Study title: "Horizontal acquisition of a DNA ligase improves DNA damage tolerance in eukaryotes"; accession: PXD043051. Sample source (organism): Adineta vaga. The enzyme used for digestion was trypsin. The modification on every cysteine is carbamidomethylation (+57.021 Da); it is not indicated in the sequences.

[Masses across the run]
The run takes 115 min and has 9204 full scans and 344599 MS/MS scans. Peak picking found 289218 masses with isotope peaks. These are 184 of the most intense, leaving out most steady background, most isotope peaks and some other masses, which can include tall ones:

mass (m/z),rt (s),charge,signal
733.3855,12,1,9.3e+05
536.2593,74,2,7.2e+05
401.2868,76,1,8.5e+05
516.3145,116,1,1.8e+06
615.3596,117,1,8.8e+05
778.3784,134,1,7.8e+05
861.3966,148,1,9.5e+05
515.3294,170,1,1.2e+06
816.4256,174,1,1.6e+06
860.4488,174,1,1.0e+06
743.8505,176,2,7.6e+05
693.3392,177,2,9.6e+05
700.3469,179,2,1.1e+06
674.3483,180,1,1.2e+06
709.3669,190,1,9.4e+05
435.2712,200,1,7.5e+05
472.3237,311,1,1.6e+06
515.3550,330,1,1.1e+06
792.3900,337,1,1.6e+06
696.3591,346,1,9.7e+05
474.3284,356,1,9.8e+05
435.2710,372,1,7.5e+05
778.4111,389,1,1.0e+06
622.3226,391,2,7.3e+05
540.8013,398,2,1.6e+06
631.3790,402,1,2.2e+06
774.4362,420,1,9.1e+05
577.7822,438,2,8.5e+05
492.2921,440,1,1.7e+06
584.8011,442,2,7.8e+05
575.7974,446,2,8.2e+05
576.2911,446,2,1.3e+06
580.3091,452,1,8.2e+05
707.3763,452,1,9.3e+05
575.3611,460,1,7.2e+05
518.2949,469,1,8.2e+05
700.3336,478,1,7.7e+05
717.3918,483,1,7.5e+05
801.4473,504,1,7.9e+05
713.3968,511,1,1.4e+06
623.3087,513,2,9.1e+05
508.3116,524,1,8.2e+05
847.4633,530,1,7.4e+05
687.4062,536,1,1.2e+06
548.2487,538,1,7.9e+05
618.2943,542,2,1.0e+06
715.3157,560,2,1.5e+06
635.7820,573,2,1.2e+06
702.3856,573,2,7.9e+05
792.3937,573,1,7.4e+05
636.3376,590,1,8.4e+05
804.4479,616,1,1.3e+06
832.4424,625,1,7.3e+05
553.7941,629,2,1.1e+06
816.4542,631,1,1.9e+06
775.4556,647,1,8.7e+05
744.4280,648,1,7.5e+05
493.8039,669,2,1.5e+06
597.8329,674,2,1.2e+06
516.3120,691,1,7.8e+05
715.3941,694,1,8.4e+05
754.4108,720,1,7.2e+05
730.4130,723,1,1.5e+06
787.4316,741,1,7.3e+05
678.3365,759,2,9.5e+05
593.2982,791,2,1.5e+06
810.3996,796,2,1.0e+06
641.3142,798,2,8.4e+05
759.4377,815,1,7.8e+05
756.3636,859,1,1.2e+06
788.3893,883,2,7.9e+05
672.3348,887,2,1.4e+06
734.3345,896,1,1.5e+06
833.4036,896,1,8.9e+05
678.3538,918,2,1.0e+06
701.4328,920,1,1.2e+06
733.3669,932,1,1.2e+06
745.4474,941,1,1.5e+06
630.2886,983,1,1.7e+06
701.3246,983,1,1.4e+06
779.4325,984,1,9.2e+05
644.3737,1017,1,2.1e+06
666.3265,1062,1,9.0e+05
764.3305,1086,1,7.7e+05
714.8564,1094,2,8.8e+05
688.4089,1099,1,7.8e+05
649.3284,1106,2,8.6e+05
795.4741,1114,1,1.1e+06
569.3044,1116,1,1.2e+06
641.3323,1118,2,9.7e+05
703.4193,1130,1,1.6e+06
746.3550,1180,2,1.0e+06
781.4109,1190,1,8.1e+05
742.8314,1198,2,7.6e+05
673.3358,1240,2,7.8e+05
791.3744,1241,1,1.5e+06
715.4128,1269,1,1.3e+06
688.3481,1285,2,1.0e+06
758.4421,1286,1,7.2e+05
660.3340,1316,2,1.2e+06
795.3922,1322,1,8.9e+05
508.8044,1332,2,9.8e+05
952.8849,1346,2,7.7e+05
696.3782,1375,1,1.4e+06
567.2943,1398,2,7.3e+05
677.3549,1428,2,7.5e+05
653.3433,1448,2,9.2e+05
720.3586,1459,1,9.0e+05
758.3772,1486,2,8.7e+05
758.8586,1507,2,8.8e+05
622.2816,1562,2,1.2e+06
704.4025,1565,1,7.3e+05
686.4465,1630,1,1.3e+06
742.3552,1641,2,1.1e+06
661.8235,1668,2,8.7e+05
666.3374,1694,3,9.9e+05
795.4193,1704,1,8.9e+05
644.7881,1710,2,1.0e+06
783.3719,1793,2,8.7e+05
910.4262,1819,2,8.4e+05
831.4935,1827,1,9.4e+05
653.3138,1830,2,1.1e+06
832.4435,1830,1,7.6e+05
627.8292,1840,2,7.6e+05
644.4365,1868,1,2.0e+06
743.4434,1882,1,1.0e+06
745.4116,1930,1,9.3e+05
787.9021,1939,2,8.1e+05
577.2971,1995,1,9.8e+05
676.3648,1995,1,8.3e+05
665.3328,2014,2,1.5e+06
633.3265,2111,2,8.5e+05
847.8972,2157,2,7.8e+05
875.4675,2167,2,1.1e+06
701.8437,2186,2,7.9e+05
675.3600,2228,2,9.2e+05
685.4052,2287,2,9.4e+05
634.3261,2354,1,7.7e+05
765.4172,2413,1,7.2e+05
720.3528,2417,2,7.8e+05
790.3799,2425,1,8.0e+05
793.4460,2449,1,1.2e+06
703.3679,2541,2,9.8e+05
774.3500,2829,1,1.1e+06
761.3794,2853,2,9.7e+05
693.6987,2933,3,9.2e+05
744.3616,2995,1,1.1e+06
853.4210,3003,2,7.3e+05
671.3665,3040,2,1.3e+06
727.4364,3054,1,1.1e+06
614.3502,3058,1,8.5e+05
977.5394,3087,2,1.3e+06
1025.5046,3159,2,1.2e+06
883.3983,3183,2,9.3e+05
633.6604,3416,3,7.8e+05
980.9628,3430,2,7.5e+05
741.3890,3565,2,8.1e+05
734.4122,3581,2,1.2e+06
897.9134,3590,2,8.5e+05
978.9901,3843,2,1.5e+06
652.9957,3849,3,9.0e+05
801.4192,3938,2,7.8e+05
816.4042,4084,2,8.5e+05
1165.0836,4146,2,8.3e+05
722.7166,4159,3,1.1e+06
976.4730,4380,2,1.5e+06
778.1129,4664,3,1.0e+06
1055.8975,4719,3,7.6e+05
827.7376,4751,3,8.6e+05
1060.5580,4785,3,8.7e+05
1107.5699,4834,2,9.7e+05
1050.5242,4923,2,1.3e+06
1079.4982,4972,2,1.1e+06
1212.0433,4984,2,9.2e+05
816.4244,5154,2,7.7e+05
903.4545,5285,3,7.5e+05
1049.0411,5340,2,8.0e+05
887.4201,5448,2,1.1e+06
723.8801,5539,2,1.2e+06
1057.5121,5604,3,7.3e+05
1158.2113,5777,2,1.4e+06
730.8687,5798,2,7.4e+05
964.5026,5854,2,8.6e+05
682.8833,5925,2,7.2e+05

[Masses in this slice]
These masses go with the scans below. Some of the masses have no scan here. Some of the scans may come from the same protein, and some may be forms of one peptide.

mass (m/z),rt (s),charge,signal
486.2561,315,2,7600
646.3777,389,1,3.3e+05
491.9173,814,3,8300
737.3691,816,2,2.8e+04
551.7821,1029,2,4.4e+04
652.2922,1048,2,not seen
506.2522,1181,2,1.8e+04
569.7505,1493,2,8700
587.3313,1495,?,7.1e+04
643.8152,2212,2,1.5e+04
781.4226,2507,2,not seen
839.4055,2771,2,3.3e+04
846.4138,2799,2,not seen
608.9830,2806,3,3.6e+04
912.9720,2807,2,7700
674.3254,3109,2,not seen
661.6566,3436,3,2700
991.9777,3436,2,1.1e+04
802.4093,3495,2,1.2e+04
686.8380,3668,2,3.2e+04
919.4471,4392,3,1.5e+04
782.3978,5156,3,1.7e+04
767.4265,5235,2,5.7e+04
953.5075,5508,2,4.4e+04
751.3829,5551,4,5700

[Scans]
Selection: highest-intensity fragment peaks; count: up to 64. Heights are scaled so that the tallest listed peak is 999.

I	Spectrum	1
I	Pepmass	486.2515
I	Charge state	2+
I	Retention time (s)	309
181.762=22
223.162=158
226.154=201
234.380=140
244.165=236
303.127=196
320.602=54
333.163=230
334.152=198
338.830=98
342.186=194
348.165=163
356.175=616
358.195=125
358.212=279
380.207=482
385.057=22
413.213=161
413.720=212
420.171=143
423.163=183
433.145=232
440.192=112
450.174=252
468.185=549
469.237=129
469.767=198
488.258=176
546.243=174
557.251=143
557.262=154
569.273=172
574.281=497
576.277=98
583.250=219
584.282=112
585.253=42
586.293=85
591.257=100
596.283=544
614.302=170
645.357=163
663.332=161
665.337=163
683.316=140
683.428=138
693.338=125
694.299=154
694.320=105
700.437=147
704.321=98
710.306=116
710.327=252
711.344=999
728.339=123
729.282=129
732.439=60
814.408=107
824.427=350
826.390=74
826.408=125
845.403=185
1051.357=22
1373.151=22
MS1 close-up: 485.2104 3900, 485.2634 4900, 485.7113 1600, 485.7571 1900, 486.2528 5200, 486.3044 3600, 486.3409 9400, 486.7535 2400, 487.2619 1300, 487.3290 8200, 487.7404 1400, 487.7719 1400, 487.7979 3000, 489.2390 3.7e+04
Rank 1: FLHSENPK
P(correct): 0.95
Protein: a variant or close relative of valine--tRNA ligase (XAT740_LOCUS29893, A0A815EXD8, Adineta ricciae)
Identified fragments: y2-18 = 226.154, y2 = 244.165, y6(2+) = 356.175, y3 = 358.212, b3-18 = 380.207, internal-HSEN = 468.185, y4-18 = 469.237, y5-17 = 557.251, y5 = 574.281, b5-18 = 596.283, b5 = 614.302, y6-18 = 693.338, y6-17 = 694.320, b6-18 = 710.327, y6 = 711.344, b6 = 728.339, y7 = 824.427

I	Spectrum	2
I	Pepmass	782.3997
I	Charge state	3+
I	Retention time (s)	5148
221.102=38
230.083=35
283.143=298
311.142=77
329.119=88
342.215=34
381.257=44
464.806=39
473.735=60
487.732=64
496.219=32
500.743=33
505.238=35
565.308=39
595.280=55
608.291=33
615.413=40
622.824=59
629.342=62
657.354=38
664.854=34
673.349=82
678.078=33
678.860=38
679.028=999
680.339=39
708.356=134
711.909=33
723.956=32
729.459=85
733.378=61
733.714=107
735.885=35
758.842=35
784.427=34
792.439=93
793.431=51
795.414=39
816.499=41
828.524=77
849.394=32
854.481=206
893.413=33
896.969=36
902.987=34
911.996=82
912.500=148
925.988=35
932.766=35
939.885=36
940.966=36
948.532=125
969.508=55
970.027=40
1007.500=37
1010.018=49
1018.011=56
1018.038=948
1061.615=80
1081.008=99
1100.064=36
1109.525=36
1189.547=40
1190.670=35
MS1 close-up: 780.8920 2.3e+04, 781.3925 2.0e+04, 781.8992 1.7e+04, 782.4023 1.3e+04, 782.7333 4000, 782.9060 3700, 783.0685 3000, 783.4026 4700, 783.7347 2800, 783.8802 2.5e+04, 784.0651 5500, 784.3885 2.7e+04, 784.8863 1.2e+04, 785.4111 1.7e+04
Rank 1: FYPDDPAVLHELGVINYLNR
P(correct): 0.90
Protein: Uncharacterized protein (EDS130_LOCUS2637, A0A816AL75, Adineta ricciae)
Identified fragments: a2 = 283.143, b2 = 311.142, internal-NYLN = 505.238, y4 = 565.308, y18(3+) = 679.028, y12-18(2+) = 711.909, y19(3+) = 733.378, y19(3+) isotope = 733.714, y6 = 792.439, y15(2+) = 854.481, y16-18(2+) = 902.987, y16(2+) = 911.996, y16(2+) isotope = 912.500, y8 = 948.532, y17(2+) = 969.508, y18(2+) = 1018.038, y9 = 1061.615, y10 = 1190.670

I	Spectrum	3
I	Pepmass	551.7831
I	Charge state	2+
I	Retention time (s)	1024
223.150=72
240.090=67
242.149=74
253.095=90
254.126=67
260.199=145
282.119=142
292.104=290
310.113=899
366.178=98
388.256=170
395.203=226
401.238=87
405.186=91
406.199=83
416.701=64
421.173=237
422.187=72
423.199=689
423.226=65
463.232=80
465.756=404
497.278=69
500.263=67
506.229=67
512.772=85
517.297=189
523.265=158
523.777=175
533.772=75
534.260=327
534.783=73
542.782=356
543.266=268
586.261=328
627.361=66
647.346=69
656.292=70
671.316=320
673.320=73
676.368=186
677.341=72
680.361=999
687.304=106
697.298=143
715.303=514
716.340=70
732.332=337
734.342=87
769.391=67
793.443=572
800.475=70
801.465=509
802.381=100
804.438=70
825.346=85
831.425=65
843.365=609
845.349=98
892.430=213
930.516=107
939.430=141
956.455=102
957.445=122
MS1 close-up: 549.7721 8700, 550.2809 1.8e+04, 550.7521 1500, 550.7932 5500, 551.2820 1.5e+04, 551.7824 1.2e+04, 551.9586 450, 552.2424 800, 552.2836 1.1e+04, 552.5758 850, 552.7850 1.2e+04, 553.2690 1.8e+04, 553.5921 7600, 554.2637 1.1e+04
Rank 1: GDHIYEQIK
P(correct): 0.99
Protein: valine--tRNA ligase (XAT740_LOCUS29893, A0A815EXD8, Adineta ricciae)
Identified fragments: internal-QI = 242.149, internal-DH = 253.095, y2 = 260.199, a3 = 282.119, b3-18 = 292.104, b3 = 310.113, internal-DHI = 366.178, y3 = 388.256, a4 = 395.203, b4-18 = 405.186, internal-IYE = 406.199, internal-YEQ = 421.173, b7(2+) = 422.187, b4 = 423.199, y7(2+) = 465.756, y4-17 = 500.263, y4 = 517.297, y8(2+) = 523.265, internal-IYEQ = 534.260, precursor-18(2+) = 542.782, precursor-17(2+) = 543.266, b5 = 586.261, y5 = 680.361, b6-18 = 697.298, b6 = 715.303, y6 = 793.443, b7-18 = 825.346, b7 = 843.365, y7 = 930.516, b8-17 = 939.430, b8 = 956.455

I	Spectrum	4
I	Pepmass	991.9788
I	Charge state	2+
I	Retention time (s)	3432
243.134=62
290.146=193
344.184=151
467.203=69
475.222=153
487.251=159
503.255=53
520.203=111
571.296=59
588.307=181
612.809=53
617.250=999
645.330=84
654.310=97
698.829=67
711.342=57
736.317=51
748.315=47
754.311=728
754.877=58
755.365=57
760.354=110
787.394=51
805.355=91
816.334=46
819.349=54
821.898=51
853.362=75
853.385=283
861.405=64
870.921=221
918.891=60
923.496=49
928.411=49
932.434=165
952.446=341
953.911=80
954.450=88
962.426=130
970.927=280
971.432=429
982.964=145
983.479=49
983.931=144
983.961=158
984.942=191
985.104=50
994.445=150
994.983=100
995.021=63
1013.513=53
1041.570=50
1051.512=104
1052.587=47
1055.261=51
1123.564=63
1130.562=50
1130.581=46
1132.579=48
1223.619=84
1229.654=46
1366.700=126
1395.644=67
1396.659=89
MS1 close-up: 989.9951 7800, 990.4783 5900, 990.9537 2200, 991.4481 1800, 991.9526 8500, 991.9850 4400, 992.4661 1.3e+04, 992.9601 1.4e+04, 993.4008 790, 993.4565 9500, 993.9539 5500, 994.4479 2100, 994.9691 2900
Rank 1: LETMLGDTAVVVHPDDDR
P(correct): 0.99
Protein: valine--tRNA ligase (XAT740_LOCUS29893, A0A815EXD8, Adineta ricciae)
Identified fragments: b2 = 243.134, y2 = 290.146, b3 = 344.184, b4 = 475.222, y4 = 520.203, b5 = 588.307, y5 = 617.250, b6 = 645.330, y6 = 754.311, y14(2+) = 754.877, b7 = 760.354, y7 = 853.385, b8 = 861.405, y16(2+) = 870.921, b9 = 932.434, y8 = 952.446, precursor-18(2+) = 982.964, precursor-17(2+) = 983.479, b10-18 = 1013.513, y9 = 1051.512, b11 = 1130.581, y11 = 1223.619, b12 = 1229.654, b13 = 1366.700, y13 = 1395.644, y13 isotope = 1396.659

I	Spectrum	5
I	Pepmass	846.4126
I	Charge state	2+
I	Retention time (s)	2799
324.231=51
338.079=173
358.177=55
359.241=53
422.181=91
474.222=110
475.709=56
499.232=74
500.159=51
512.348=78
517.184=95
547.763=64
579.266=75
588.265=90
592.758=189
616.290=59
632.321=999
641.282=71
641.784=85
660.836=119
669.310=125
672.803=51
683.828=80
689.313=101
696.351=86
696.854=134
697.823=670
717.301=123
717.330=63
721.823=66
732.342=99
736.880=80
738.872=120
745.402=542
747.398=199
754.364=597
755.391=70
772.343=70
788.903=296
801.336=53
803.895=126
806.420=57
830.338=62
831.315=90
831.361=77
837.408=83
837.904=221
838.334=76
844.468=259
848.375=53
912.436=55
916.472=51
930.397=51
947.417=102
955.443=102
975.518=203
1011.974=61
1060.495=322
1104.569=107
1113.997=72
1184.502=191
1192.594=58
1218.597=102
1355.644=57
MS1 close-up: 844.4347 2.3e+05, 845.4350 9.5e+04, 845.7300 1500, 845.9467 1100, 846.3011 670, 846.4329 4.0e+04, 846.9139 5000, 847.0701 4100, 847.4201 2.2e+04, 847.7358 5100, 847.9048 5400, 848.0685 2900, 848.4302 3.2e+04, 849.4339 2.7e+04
Rank 1: unidentified

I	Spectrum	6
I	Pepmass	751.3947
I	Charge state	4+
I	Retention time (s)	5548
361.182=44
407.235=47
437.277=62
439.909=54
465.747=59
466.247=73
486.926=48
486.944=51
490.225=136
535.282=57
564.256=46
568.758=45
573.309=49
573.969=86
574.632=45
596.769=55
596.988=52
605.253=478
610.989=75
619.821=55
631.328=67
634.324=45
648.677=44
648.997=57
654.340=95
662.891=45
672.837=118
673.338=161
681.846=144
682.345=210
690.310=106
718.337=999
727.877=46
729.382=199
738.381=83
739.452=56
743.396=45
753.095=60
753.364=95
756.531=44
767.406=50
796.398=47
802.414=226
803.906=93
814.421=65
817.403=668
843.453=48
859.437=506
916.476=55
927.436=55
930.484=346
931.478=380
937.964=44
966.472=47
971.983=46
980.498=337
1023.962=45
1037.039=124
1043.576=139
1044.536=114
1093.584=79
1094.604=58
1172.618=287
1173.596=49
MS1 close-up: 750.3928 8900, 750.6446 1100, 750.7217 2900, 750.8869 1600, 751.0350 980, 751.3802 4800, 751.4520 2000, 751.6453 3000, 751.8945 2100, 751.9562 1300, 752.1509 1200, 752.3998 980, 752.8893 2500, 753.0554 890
Rank 1: LVEHISRTAGFSLTQLRYLVIDEADR
P(correct): 0.60
Protein: ATP-dependent RNA helicase (XAT740_LOCUS752, A0A813PTB4, Adineta ricciae), if the peptide is right
Identified fragments: y3 = 361.182, y8(2+) = 465.747, y4 = 490.225, y5 = 605.253, y6 = 718.337, y7 = 817.403, y8 = 930.484

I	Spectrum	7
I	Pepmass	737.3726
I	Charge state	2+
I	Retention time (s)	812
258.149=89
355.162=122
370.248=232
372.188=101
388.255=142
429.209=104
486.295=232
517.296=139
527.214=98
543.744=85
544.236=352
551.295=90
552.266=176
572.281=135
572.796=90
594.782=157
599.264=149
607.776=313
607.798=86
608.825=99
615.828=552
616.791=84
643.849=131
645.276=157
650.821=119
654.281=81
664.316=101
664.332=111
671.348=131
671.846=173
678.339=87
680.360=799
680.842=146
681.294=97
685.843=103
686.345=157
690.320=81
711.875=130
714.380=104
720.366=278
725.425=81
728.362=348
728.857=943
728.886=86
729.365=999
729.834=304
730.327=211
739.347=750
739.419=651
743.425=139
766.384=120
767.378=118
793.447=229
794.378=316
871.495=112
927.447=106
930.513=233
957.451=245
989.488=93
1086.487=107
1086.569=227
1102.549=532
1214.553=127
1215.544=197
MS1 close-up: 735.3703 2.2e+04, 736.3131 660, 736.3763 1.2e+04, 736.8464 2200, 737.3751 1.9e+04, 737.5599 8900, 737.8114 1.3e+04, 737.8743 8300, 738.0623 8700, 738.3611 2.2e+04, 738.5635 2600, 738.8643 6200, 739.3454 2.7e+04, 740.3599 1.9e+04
Against scan 3, this peptide measures about 371.18 Da heavier. Recurring here: scan 3's y3, y4, y5, y6 and y7. Shifted by that mass: that scan's b3 to 681.294 (b6 here), b4 to 794.378 (b7 here), b5 to 957.451 (b8 here), b6 to 1086.487 (b9 here), b7 to 1214.553 (b10 here).
Rank 1: NEKGDHIYEQIK
P(correct): 0.99
Protein: valine--tRNA ligase (XAT740_LOCUS29893, A0A815EXD8, Adineta ricciae)
Identified fragments: b3-17 = 355.162, y3-18 = 370.248, b3 = 372.188, y3 = 388.255, b4 = 429.209, y4 = 517.296, b5-17 = 527.214, b9(2+) = 543.744, b5 = 544.236, b10-17(2+) = 599.264, b10(2+) = 607.776, y10(2+) = 615.828, b11(2+) = 664.316, y11-18(2+) = 671.348, y11-18(2+) isotope = 671.846, y5 = 680.360, b6 = 681.294, precursor-18(2+) = 728.362, precursor-17(2+) = 728.857, precursor-17(2+) isotope = 729.365, a7 = 766.384, y6 = 793.447, b7 = 794.378, y7 = 930.513, b8 = 957.451, b9 = 1086.487, y9 = 1102.549, b10 = 1214.553

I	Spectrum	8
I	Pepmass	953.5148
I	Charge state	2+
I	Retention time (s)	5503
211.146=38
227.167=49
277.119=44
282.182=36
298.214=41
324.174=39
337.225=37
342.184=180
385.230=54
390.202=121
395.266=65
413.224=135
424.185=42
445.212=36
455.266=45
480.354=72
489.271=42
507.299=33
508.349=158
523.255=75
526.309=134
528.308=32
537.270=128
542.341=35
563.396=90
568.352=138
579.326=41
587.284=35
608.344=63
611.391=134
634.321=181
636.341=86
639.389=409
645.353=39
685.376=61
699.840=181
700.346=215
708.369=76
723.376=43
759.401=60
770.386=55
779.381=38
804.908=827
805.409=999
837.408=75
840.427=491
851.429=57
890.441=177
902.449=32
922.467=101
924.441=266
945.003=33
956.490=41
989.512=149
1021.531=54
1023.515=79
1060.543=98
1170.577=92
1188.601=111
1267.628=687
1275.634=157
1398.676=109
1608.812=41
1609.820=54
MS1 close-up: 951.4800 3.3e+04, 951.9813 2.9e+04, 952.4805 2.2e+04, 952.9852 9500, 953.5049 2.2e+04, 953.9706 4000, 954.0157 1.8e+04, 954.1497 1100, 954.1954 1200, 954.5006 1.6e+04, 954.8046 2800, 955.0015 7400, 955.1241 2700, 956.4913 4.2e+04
Rank 1: not identified

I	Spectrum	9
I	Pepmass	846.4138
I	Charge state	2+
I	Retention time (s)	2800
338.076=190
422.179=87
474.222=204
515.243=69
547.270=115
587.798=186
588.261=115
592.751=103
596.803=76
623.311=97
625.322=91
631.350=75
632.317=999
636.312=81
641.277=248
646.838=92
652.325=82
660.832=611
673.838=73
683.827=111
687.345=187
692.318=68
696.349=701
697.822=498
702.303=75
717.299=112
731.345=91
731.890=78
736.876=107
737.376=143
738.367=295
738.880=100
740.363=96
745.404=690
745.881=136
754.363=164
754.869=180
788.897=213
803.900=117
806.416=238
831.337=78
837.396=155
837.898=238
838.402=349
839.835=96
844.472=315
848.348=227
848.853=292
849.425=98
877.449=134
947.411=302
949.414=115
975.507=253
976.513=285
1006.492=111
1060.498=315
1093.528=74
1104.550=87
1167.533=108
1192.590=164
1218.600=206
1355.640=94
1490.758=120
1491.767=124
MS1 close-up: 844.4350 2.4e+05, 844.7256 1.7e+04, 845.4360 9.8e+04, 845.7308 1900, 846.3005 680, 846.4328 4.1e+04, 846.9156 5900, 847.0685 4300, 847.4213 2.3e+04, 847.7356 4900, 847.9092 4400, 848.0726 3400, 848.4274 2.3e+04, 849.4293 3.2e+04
Rank 1: not identified

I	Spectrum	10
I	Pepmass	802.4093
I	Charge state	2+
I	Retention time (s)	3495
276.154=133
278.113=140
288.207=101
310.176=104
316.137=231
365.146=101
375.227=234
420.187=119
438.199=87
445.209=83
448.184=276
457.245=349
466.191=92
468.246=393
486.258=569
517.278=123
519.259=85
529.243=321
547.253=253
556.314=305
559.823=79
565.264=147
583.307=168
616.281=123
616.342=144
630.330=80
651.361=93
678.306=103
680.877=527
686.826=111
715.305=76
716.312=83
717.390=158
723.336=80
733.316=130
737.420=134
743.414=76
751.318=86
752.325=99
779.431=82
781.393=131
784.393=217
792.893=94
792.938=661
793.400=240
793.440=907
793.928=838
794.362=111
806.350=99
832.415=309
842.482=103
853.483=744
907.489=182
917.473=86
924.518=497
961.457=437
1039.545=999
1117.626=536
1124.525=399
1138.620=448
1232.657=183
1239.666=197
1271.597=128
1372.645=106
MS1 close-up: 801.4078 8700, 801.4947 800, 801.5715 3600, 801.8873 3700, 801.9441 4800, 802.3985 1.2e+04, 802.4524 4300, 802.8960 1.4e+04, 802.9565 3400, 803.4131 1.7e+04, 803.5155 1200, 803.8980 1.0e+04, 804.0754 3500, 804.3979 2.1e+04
Rank 1: none found
Part of the spectrum fits: EIKDPLQQYLVEK/2 at m/z 801.94, with y2 = 276.154, y3 = 375.227, b4 = 486.258, b5 = 583.307, y6 = 779.431, y7 = 907.489, y9 = 1117.626, y10 = 1232.657

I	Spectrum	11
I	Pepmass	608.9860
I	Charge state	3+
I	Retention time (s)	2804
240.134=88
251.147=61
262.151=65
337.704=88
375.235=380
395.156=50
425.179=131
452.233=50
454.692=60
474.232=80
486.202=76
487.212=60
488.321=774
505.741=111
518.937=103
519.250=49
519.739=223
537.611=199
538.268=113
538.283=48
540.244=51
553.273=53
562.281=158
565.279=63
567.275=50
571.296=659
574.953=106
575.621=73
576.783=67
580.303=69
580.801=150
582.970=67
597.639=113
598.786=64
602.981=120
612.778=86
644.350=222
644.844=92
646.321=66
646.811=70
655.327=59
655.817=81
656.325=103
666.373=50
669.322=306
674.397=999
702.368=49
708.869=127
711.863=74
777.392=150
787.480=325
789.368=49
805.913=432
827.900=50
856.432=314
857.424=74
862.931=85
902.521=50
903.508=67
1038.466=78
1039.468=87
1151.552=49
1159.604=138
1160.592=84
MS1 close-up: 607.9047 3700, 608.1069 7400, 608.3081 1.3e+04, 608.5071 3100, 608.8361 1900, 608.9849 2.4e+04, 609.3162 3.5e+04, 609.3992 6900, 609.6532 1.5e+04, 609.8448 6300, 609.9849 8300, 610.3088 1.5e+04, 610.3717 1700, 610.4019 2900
Rank 1: LTGHEKPCDLWIISR
P(correct): 0.99
Protein: a variant or close relative of valine--tRNA ligase (XAT740_LOCUS29893, A0A815EXD8, Adineta ricciae)
Identified fragments: y2 = 262.151, y5(2+) = 337.704, y3 = 375.235, internal-TGHE = 425.179, internal-PCDL = 486.202, y4 = 488.321, b9(2+) = 519.739, y13(3+) = 537.611, b5 = 538.268, b10-18(2+) = 567.275, y9-18(2+) = 571.296, y9(2+) = 580.303, precursor-18(3+) = 602.981, y10(2+) = 644.350, b11(2+) = 669.322, y5 = 674.397, y11(2+) = 708.869, y12(2+) = 777.392, y6 = 787.480, y13(2+) = 805.913, y14(2+) = 856.432, y7 = 902.521, b9 = 1038.466, b9 isotope = 1039.468, b10 = 1151.552, y9 = 1159.604

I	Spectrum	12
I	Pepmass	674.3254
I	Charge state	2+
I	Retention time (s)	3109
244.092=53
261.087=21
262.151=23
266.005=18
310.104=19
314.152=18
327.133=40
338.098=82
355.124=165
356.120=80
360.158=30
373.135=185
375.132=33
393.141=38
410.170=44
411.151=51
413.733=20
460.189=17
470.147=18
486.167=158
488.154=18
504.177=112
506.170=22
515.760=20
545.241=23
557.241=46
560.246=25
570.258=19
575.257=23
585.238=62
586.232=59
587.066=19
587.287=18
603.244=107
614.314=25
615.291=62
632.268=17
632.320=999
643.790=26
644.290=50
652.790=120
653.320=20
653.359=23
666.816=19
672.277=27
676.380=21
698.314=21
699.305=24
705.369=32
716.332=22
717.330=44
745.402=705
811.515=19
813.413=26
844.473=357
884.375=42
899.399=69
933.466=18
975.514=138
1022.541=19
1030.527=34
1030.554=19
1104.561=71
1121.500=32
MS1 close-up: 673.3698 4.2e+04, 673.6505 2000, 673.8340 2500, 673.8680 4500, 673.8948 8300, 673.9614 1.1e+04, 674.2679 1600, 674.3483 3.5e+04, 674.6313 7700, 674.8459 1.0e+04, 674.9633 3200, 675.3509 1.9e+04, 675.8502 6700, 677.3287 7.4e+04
Rank 1: ENEMVLPICSR
P(correct): 0.99
Protein: a variant or close relative of valine--tRNA ligase (XAT740_LOCUS29893, A0A815EXD8, Adineta ricciae)
Identified fragments: b2 = 244.092, y2 = 262.151, b3-18 = 355.124, internal-EMV = 360.158, b3 = 373.135, internal-NEM = 375.132, y7-18(2+) = 413.733, b4-18 = 486.167, b4 = 504.177, b5-18 = 585.238, b5 = 603.244, y5-18 = 614.314, y5-17 = 615.291, y5 = 632.320, b6-18 = 698.314, b6-17 = 699.305, b6 = 716.332, y6 = 745.402, y7 = 844.473, y8 = 975.514, y9 = 1104.561

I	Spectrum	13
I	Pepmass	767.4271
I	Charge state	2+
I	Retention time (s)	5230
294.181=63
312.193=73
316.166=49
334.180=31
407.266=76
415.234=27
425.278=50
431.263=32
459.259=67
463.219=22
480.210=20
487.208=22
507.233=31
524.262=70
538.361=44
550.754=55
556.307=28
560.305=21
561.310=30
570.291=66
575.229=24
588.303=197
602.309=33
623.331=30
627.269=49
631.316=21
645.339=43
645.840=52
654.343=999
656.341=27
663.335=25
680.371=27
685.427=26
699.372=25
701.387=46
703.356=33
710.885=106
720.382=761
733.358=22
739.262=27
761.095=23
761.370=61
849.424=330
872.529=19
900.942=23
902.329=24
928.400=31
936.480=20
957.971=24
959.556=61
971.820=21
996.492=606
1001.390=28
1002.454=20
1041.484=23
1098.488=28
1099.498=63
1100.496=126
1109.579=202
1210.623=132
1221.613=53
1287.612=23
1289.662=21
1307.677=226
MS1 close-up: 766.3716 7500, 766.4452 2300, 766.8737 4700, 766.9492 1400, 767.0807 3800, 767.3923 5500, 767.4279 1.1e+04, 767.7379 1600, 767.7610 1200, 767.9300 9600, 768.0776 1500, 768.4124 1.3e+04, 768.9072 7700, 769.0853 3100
Rank 1: ILPTLFEPVWYR
P(correct): 0.99
Protein: a variant or close relative of valine--tRNA ligase (XAT740_LOCUS29893, A0A815EXD8, Adineta ricciae)
Identified fragments: internal-LPT-18 = 294.181, internal-LPT = 312.193, b4-18 = 407.266, b4 = 425.278, internal-PTLF = 459.259, y3-17 = 507.233, y3 = 524.262, b5 = 538.361, internal-PTLFE = 588.303, y4 = 623.331, y10-18(2+) = 645.339, y10-18(2+) isotope = 645.840, y10(2+) = 654.343, b6 = 685.427, y5-17 = 703.356, y11(2+) = 710.885, y5 = 720.382, y6 = 849.424, y7 = 996.492, y8 = 1109.579, y9 = 1210.623, y10-18 = 1289.662, y10 = 1307.677

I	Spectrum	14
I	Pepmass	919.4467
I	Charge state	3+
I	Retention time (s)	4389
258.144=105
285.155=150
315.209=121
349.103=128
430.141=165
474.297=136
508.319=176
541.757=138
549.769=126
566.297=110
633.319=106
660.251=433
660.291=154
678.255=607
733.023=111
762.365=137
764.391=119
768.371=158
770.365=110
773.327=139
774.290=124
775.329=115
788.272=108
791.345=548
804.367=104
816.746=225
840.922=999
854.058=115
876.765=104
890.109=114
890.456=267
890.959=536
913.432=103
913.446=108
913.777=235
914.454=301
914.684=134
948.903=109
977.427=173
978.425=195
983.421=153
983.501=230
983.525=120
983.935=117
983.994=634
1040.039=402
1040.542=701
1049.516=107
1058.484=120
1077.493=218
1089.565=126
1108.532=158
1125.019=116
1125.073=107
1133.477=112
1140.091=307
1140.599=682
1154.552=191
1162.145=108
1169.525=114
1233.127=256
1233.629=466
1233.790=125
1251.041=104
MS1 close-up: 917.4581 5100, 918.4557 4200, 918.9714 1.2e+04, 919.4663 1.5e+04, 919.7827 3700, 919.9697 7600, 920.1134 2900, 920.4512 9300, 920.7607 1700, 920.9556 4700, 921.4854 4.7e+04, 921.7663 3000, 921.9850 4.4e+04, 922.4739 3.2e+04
Rank 1: MCGETVLWVPGCDHAGIATQVVVEK
P(correct): 0.90
Protein: valine--tRNA ligase (XAT740_LOCUS29893, A0A815EXD8, Adineta ricciae)
Identified fragments: y2-18 = 258.144, b3 = 349.103, internal-PGCD = 430.141, y4 = 474.297, b6-18 = 660.251, b6 = 678.255, b7-18 = 773.327, b7 = 791.345, y16(2+) = 840.922, y17(2+) = 890.456, y17(2+) isotope = 890.959, precursor-18(3+) = 913.446, precursor-17(3+) = 913.777, b8 = 977.427, b8 isotope = 978.425, y18(2+) = 983.501, y19(2+) = 1040.039, y19(2+) isotope = 1040.542, b9-18 = 1058.484, y20(2+) = 1089.565, y21(2+) = 1140.091, y21(2+) isotope = 1140.599, y23(2+) = 1233.127, y23(2+) isotope = 1233.629

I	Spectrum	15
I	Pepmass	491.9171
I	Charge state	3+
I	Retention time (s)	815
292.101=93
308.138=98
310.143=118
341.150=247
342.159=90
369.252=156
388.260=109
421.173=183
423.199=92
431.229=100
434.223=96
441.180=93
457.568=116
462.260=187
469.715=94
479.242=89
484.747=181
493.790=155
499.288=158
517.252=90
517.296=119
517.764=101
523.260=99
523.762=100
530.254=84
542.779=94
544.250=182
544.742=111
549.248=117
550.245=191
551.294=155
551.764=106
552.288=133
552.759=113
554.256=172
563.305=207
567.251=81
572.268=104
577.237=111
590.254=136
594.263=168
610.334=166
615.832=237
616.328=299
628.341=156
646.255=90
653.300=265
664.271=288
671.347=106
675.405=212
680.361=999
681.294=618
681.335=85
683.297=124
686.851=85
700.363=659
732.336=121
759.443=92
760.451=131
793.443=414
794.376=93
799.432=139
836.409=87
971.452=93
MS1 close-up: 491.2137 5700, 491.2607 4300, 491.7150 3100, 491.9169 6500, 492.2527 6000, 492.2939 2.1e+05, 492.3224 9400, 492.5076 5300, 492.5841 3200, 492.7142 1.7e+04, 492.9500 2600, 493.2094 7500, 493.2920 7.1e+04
Same neutral mass as scan 7, in a different charge state and at about the same time. Recurring here: scan 7's b6, b7, y4, y5, y6 and y10(2+).
Rank 1: NEKGDHIYEQIK
P(correct): 0.99
Protein: valine--tRNA ligase (XAT740_LOCUS29893, A0A815EXD8, Adineta ricciae)
Identified fragments: b6(2+) = 341.150, internal-YEQ = 421.173, internal-GDHI = 423.199, y4-18 = 499.288, y4 = 517.296, y9-18(2+) = 542.779, y10(2+) = 615.832, y10(2+) isotope = 616.328, a6 = 653.300, b6-17 = 664.271, y11-18(2+) = 671.347, y5 = 680.361, b6 = 681.294, y6 = 793.443, b7 = 794.376

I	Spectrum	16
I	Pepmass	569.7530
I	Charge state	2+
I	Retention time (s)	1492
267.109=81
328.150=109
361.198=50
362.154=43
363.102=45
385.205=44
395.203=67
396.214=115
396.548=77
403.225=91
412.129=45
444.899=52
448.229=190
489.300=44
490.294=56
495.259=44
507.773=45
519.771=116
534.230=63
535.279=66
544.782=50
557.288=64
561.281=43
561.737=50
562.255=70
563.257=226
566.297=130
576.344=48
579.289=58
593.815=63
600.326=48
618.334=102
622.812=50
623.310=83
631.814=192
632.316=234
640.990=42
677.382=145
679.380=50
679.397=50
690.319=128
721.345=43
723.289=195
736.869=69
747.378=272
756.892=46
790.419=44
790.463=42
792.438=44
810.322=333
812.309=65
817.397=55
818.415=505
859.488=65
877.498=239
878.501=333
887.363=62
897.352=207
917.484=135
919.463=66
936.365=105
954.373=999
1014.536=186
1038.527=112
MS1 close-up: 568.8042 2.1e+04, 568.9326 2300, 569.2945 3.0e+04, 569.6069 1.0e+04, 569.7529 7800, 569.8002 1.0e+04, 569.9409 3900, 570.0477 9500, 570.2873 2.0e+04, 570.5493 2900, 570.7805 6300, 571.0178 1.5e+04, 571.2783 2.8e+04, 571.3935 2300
Rank 1: ALGSSCDWSR
P(correct): 0.99
Protein: valine--tRNA ligase (XAT740_LOCUS29893, A0A815EXD8, Adineta ricciae)
Identified fragments: y5(2+) = 362.154, y3 = 448.229, y9(2+) = 534.230, y4 = 563.257, y5 = 723.289, y6 = 810.322, y7 = 897.352, y8-18 = 936.365, y8 = 954.373

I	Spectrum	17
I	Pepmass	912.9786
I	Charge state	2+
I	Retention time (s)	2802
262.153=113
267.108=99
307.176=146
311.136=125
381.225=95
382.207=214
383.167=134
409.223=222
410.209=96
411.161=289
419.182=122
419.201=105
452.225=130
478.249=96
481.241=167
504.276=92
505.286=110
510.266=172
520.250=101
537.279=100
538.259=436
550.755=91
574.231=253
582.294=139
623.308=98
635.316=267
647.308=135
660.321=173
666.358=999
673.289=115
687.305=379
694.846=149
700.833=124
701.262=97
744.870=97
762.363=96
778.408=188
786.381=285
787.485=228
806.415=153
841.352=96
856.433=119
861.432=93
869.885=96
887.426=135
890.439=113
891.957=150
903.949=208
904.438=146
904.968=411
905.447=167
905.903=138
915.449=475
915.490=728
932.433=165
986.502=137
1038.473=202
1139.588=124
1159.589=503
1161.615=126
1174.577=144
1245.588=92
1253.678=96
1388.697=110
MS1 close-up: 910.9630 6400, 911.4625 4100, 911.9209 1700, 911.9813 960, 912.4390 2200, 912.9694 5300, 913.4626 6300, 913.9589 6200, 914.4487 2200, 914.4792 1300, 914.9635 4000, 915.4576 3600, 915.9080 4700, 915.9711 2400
Same neutral mass as scan 11, at another charge and at about the same time. Shared peaks include scan 11's b5, b9, y2, y6, y9 and y14(2+).
Rank 1: LTGHEKPCDLWIISR
P(correct): 0.98
Protein: a variant or close relative of valine--tRNA ligase (XAT740_LOCUS29893, A0A815EXD8, Adineta ricciae)
Identified fragments: y2 = 262.153, a4 = 381.225, b7(2+) = 382.207, b4 = 409.223, internal-GHEK = 452.225, a5 = 510.266, b5-18 = 520.250, b5 = 538.259, b11-18(2+) = 660.321, b6 = 666.358, y6 = 787.485, y14(2+) = 856.433, b8-18 = 905.447, b9 = 1038.473, y9 = 1159.589

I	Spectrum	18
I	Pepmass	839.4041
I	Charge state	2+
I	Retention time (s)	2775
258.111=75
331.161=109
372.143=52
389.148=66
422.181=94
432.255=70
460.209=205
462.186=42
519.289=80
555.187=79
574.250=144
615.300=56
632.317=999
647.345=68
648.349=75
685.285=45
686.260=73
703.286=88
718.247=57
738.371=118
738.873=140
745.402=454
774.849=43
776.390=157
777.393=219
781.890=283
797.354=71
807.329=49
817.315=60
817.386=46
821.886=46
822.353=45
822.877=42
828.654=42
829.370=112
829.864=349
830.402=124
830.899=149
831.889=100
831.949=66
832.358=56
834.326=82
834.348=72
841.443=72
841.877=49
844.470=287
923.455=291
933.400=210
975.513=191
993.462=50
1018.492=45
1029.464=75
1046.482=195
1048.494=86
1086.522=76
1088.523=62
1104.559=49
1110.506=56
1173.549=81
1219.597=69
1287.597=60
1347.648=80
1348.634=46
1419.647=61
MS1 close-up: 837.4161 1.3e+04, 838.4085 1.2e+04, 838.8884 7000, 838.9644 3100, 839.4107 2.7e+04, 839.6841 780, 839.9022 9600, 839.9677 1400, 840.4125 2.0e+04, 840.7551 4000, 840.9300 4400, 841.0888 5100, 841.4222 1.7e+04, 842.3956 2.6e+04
Against scan 12, this peptide measures about 330.16 Da heavier. Recurring here: scan 12's y5, y6, y7, y8 and y9. Moved by the same mass: scan 12's b2 to 574.250 (b5 here), b3 to 703.286 (b6 here), b4 to 834.326 (b7 here), b5 to 933.400 (b8 here), b6 to 1046.482 (b9 here).
Rank 1: DSKENEMVLPICSR
P(correct): 0.99
Protein: a variant or close relative of valine--tRNA ligase (XAT740_LOCUS29893, A0A815EXD8, Adineta ricciae)
Identified fragments: b3 = 331.161, y3 = 422.181, b4 = 460.209, b5 = 574.250, y5-17 = 615.300, y5 = 632.317, b6-18 = 685.285, b6-17 = 686.260, b6 = 703.286, y12(2+) = 738.371, y12(2+) isotope = 738.873, y6 = 745.402, y13(2+) = 781.890, precursor-18(2+) = 830.402, precursor-18(2+) isotope = 830.899, b7 = 834.326, y7 = 844.470, b8 = 933.400, y8 = 975.513, a9 = 1018.492, b9-17 = 1029.464, b9 = 1046.482, y9 = 1104.559, y11 = 1347.648

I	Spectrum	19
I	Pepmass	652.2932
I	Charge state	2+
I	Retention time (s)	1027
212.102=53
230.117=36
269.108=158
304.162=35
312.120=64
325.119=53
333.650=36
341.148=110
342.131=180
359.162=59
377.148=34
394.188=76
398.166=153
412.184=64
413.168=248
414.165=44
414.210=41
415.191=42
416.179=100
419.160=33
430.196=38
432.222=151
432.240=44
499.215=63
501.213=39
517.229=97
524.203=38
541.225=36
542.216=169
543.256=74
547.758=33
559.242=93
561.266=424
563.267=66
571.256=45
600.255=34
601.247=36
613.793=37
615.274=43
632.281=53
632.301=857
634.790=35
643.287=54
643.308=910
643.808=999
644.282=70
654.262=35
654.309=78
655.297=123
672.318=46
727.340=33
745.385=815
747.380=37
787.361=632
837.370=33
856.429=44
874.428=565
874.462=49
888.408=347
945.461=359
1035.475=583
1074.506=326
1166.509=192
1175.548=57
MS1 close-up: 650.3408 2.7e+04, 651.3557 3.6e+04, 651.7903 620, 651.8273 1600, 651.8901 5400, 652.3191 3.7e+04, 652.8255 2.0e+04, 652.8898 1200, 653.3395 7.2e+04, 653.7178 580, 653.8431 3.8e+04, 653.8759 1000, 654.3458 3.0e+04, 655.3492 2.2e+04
Rank 1: HMFTPEEEQR
P(correct): 0.99
Protein: Uncharacterized protein (EDS130_LOCUS2637, A0A816AL75, Adineta ricciae)
Identified fragments: b2 = 269.108, y6(2+) = 394.188, b3-18 = 398.166, y3-18 = 414.210, y3-17 = 415.191, b3 = 416.179, y3 = 432.222, b4-18 = 499.215, b8(2+) = 501.213, b4 = 517.229, y4-18 = 543.256, y4 = 561.266, precursor-18(2+) = 643.287, y6 = 787.361, y7 = 888.408, y8 = 1035.475, y9 = 1166.509
Probable co-eluting peptide: QTEAEIAEQER/2 at m/z 652.31, with b2 = 230.117, y2 = 304.162, b4 = 430.196, b5 = 559.242, y5 = 632.301, y6 = 745.385, y7 = 874.428, y9 = 1074.506

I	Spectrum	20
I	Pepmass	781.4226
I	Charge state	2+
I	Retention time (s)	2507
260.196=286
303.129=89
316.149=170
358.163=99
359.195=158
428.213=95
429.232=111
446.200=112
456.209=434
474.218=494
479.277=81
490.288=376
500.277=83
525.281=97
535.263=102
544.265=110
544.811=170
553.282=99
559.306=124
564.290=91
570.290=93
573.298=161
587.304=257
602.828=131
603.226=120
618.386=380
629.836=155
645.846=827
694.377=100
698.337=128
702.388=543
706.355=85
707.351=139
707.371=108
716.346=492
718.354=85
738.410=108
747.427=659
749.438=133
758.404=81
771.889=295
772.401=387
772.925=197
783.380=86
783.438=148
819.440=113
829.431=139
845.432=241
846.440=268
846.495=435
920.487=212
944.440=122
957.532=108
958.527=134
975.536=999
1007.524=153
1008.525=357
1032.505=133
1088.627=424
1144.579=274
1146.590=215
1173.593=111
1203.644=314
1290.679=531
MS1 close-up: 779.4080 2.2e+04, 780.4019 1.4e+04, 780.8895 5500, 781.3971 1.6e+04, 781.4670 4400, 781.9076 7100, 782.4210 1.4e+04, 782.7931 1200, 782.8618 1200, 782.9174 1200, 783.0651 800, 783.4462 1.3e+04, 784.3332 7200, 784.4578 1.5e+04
Rank 1: SAISDIEVEKTELK
P(correct): 0.99
Protein: valine--tRNA ligase (XAT740_LOCUS29893, A0A815EXD8, Adineta ricciae)
Identified fragments: y2 = 260.196, internal-ISD = 316.149, internal-DIE = 358.163, b4 = 359.195, internal-ISDI = 429.232, b5-18 = 456.209, b5 = 474.218, y4 = 490.288, y9(2+) = 544.811, a6 = 559.306, b6 = 587.304, y5 = 618.386, y11(2+) = 645.846, b7-18 = 698.337, y12(2+) = 702.388, b7 = 716.346, y6 = 747.427, precursor-18(2+) = 772.401, y7 = 846.495, b9 = 944.440, y8-18 = 957.532, y8-17 = 958.527, y8 = 975.536, y9 = 1088.627, b11 = 1173.593, y10 = 1203.644, y11 = 1290.679

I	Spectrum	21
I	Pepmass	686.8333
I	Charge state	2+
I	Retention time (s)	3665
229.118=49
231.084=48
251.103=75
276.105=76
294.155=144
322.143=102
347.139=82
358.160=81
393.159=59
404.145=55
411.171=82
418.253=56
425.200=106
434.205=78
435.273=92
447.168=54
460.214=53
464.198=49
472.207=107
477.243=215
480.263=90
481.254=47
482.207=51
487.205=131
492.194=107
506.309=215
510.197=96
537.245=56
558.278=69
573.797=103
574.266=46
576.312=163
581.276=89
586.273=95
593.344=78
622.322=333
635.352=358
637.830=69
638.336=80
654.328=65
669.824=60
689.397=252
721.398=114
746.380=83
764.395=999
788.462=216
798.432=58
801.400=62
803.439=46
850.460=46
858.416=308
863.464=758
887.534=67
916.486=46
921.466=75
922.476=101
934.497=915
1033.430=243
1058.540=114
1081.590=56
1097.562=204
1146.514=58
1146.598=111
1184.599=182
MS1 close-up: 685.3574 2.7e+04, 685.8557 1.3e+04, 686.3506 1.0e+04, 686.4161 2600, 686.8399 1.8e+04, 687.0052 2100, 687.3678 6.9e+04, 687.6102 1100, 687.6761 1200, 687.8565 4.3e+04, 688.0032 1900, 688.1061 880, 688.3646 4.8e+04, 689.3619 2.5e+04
Rank 1: GMSYAVEEAFIR
P(correct): 0.99
Protein: valine--tRNA ligase (XAT740_LOCUS29893, A0A815EXD8, Adineta ricciae)
Identified fragments: internal-SY = 251.103, b3 = 276.105, internal-SYA = 322.143, y3 = 435.273, a5 = 482.207, b5-18 = 492.194, y4 = 506.309, b5 = 510.197, y5 = 635.352, y6-18 = 746.380, y6 = 764.395, y7 = 863.464, y8-18 = 916.486, y8 = 934.497, y9 = 1097.562, y10 = 1184.599
Probable co-eluting peptide: DIEEVVLVGGSTR/2 at m/z 687.37, with b2 = 229.118, b3 = 358.160, y5 = 477.243, b4 = 487.205, y6 = 576.312, b5 = 586.273, y7 = 689.397, y8 = 788.462, b7 = 798.432, y9 = 887.534

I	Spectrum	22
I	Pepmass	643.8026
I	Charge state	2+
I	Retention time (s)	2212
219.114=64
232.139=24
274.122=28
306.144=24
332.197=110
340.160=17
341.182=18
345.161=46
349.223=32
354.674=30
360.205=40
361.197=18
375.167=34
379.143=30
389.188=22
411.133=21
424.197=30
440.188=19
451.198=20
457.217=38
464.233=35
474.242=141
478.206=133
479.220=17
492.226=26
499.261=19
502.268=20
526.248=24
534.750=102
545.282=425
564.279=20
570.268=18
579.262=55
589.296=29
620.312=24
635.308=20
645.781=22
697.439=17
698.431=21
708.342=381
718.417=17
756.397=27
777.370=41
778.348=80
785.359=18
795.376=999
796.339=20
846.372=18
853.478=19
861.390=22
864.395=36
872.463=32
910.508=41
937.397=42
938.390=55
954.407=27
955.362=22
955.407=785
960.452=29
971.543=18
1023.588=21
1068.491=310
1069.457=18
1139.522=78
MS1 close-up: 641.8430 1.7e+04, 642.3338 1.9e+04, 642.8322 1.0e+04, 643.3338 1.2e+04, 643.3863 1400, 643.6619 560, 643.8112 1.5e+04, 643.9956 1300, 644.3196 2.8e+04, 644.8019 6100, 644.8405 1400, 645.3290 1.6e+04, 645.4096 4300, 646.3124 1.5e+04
Rank 1: FALCSYANQGR
P(correct): 0.99
Protein: a variant or close relative of valine--tRNA ligase (XAT740_LOCUS29893, A0A815EXD8, Adineta ricciae)
Identified fragments: b2 = 219.114, y2 = 232.139, internal-LC = 274.122, b3 = 332.197, internal-ALC = 345.161, y6(2+) = 354.674, y3 = 360.205, y7-18(2+) = 389.188, internal-CSY = 411.133, y4-17 = 457.217, a4 = 464.233, y4 = 474.242, y8(2+) = 478.206, b4 = 492.226, y9(2+) = 534.750, y5 = 545.282, y10(2+) = 570.268, b5 = 579.262, y6 = 708.342, y7-18 = 777.370, y7-17 = 778.348, y7 = 795.376, y8-18 = 937.397, y8-17 = 938.390, y8 = 955.407, y9 = 1068.491, y10 = 1139.522

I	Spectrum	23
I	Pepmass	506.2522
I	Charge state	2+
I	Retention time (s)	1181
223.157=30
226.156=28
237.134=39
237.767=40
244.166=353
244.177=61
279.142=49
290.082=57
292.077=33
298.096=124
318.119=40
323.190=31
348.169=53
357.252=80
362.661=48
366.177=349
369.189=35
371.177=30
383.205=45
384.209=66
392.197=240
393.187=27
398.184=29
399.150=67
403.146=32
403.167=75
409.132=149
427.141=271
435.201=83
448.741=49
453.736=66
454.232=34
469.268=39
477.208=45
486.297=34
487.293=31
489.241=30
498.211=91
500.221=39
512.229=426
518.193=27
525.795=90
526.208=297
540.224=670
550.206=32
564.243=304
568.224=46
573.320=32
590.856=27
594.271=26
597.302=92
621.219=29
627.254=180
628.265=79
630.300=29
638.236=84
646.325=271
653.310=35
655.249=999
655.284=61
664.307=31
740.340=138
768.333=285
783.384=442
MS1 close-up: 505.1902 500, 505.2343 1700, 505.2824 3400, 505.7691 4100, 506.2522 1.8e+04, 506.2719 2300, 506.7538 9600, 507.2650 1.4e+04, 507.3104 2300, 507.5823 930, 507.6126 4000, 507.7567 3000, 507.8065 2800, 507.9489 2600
Rank 1: DIHCELPK
P(correct): 0.99
Protein: valine--tRNA ligase (XAT740_LOCUS29893, A0A815EXD8, Adineta ricciae)
Identified fragments: y2-18 = 226.156, y2 = 244.166, internal-CE = 290.082, internal-HC = 298.096, b3-18 = 348.169, y3 = 357.252, b3 = 366.177, y6(2+) = 392.197, internal-CEL = 403.167, internal-HCE-18 = 409.132, internal-HCE = 427.141, y7(2+) = 448.741, y4-17 = 469.268, y4 = 486.297, a4 = 498.211, internal-CELP = 500.221, b4 = 526.208, internal-IHCE = 540.224, a5 = 627.254, y5 = 646.325, b5 = 655.249, a6 = 740.340, b6 = 768.333, y6 = 783.384

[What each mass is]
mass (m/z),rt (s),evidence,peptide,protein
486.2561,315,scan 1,FLHSENPK,a variant or close relative of valine--tRNA ligase (A0A815EXD8)
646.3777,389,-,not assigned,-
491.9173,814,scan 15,NEKGDHIYEQIK,valine--tRNA ligase (A0A815EXD8)
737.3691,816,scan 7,NEKGDHIYEQIK,valine--tRNA ligase (A0A815EXD8)
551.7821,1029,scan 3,GDHIYEQIK,valine--tRNA ligase (A0A815EXD8)
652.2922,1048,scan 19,HMFTPEEEQR,Uncharacterized protein (A0A816AL75)
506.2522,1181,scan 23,DIHCELPK,valine--tRNA ligase (A0A815EXD8)
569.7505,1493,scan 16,ALGSSCDWSR,valine--tRNA ligase (A0A815EXD8)
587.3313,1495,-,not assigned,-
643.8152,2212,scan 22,FALCSYANQGR,a variant or close relative of valine--tRNA ligase (A0A815EXD8)
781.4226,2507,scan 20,SAISDIEVEKTELK,valine--tRNA ligase (A0A815EXD8)
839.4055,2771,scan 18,DSKENEMVLPICSR,a variant or close relative of valine--tRNA ligase (A0A815EXD8)
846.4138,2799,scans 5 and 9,not assigned,-
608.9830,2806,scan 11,LTGHEKPCDLWIISR,a variant or close relative of valine--tRNA ligase (A0A815EXD8)
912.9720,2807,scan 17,LTGHEKPCDLWIISR,a variant or close relative of valine--tRNA ligase (A0A815EXD8)
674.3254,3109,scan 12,ENEMVLPICSR,a variant or close relative of valine--tRNA ligase (A0A815EXD8)
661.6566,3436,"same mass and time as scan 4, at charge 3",LETMLGDTAVVVHPDDDR,valine--tRNA ligase (A0A815EXD8)
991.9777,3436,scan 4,LETMLGDTAVVVHPDDDR,valine--tRNA ligase (A0A815EXD8)
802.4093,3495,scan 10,not assigned,-
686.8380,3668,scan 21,GMSYAVEEAFIR,valine--tRNA ligase (A0A815EXD8)
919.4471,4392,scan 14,MCGETVLWVPGCDHAGIATQVVVEK,valine--tRNA ligase (A0A815EXD8)
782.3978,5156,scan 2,FYPDDPAVLHELGVINYLNR,Uncharacterized protein (A0A816AL75)
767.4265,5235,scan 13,ILPTLFEPVWYR,a variant or close relative of valine--tRNA ligase (A0A815EXD8)
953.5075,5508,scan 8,not assigned,-
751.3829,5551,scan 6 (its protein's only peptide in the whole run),LVEHISRTAGFSLTQLRYLVIDEADR (uncertain),"ATP-dependent RNA helicase (A0A813PTB4), if the peptide is right (rests on one peptide)"

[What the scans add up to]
- Scans 1, 3, 4, 7, 11, 12, 13, 14, 15, 16, 17, 18, 20, 21, 22 and 23: 14 peptides of valine--tRNA ligase (XAT740_LOCUS29893, A0A815EXD8, Adineta ricciae) or of its close relatives.
- Scans 2 and 19: 2 peptides of Uncharacterized protein (EDS130_LOCUS2637, A0A816AL75, Adineta ricciae). These scans cover residues 185-194 and 409-428 of its 594 residues.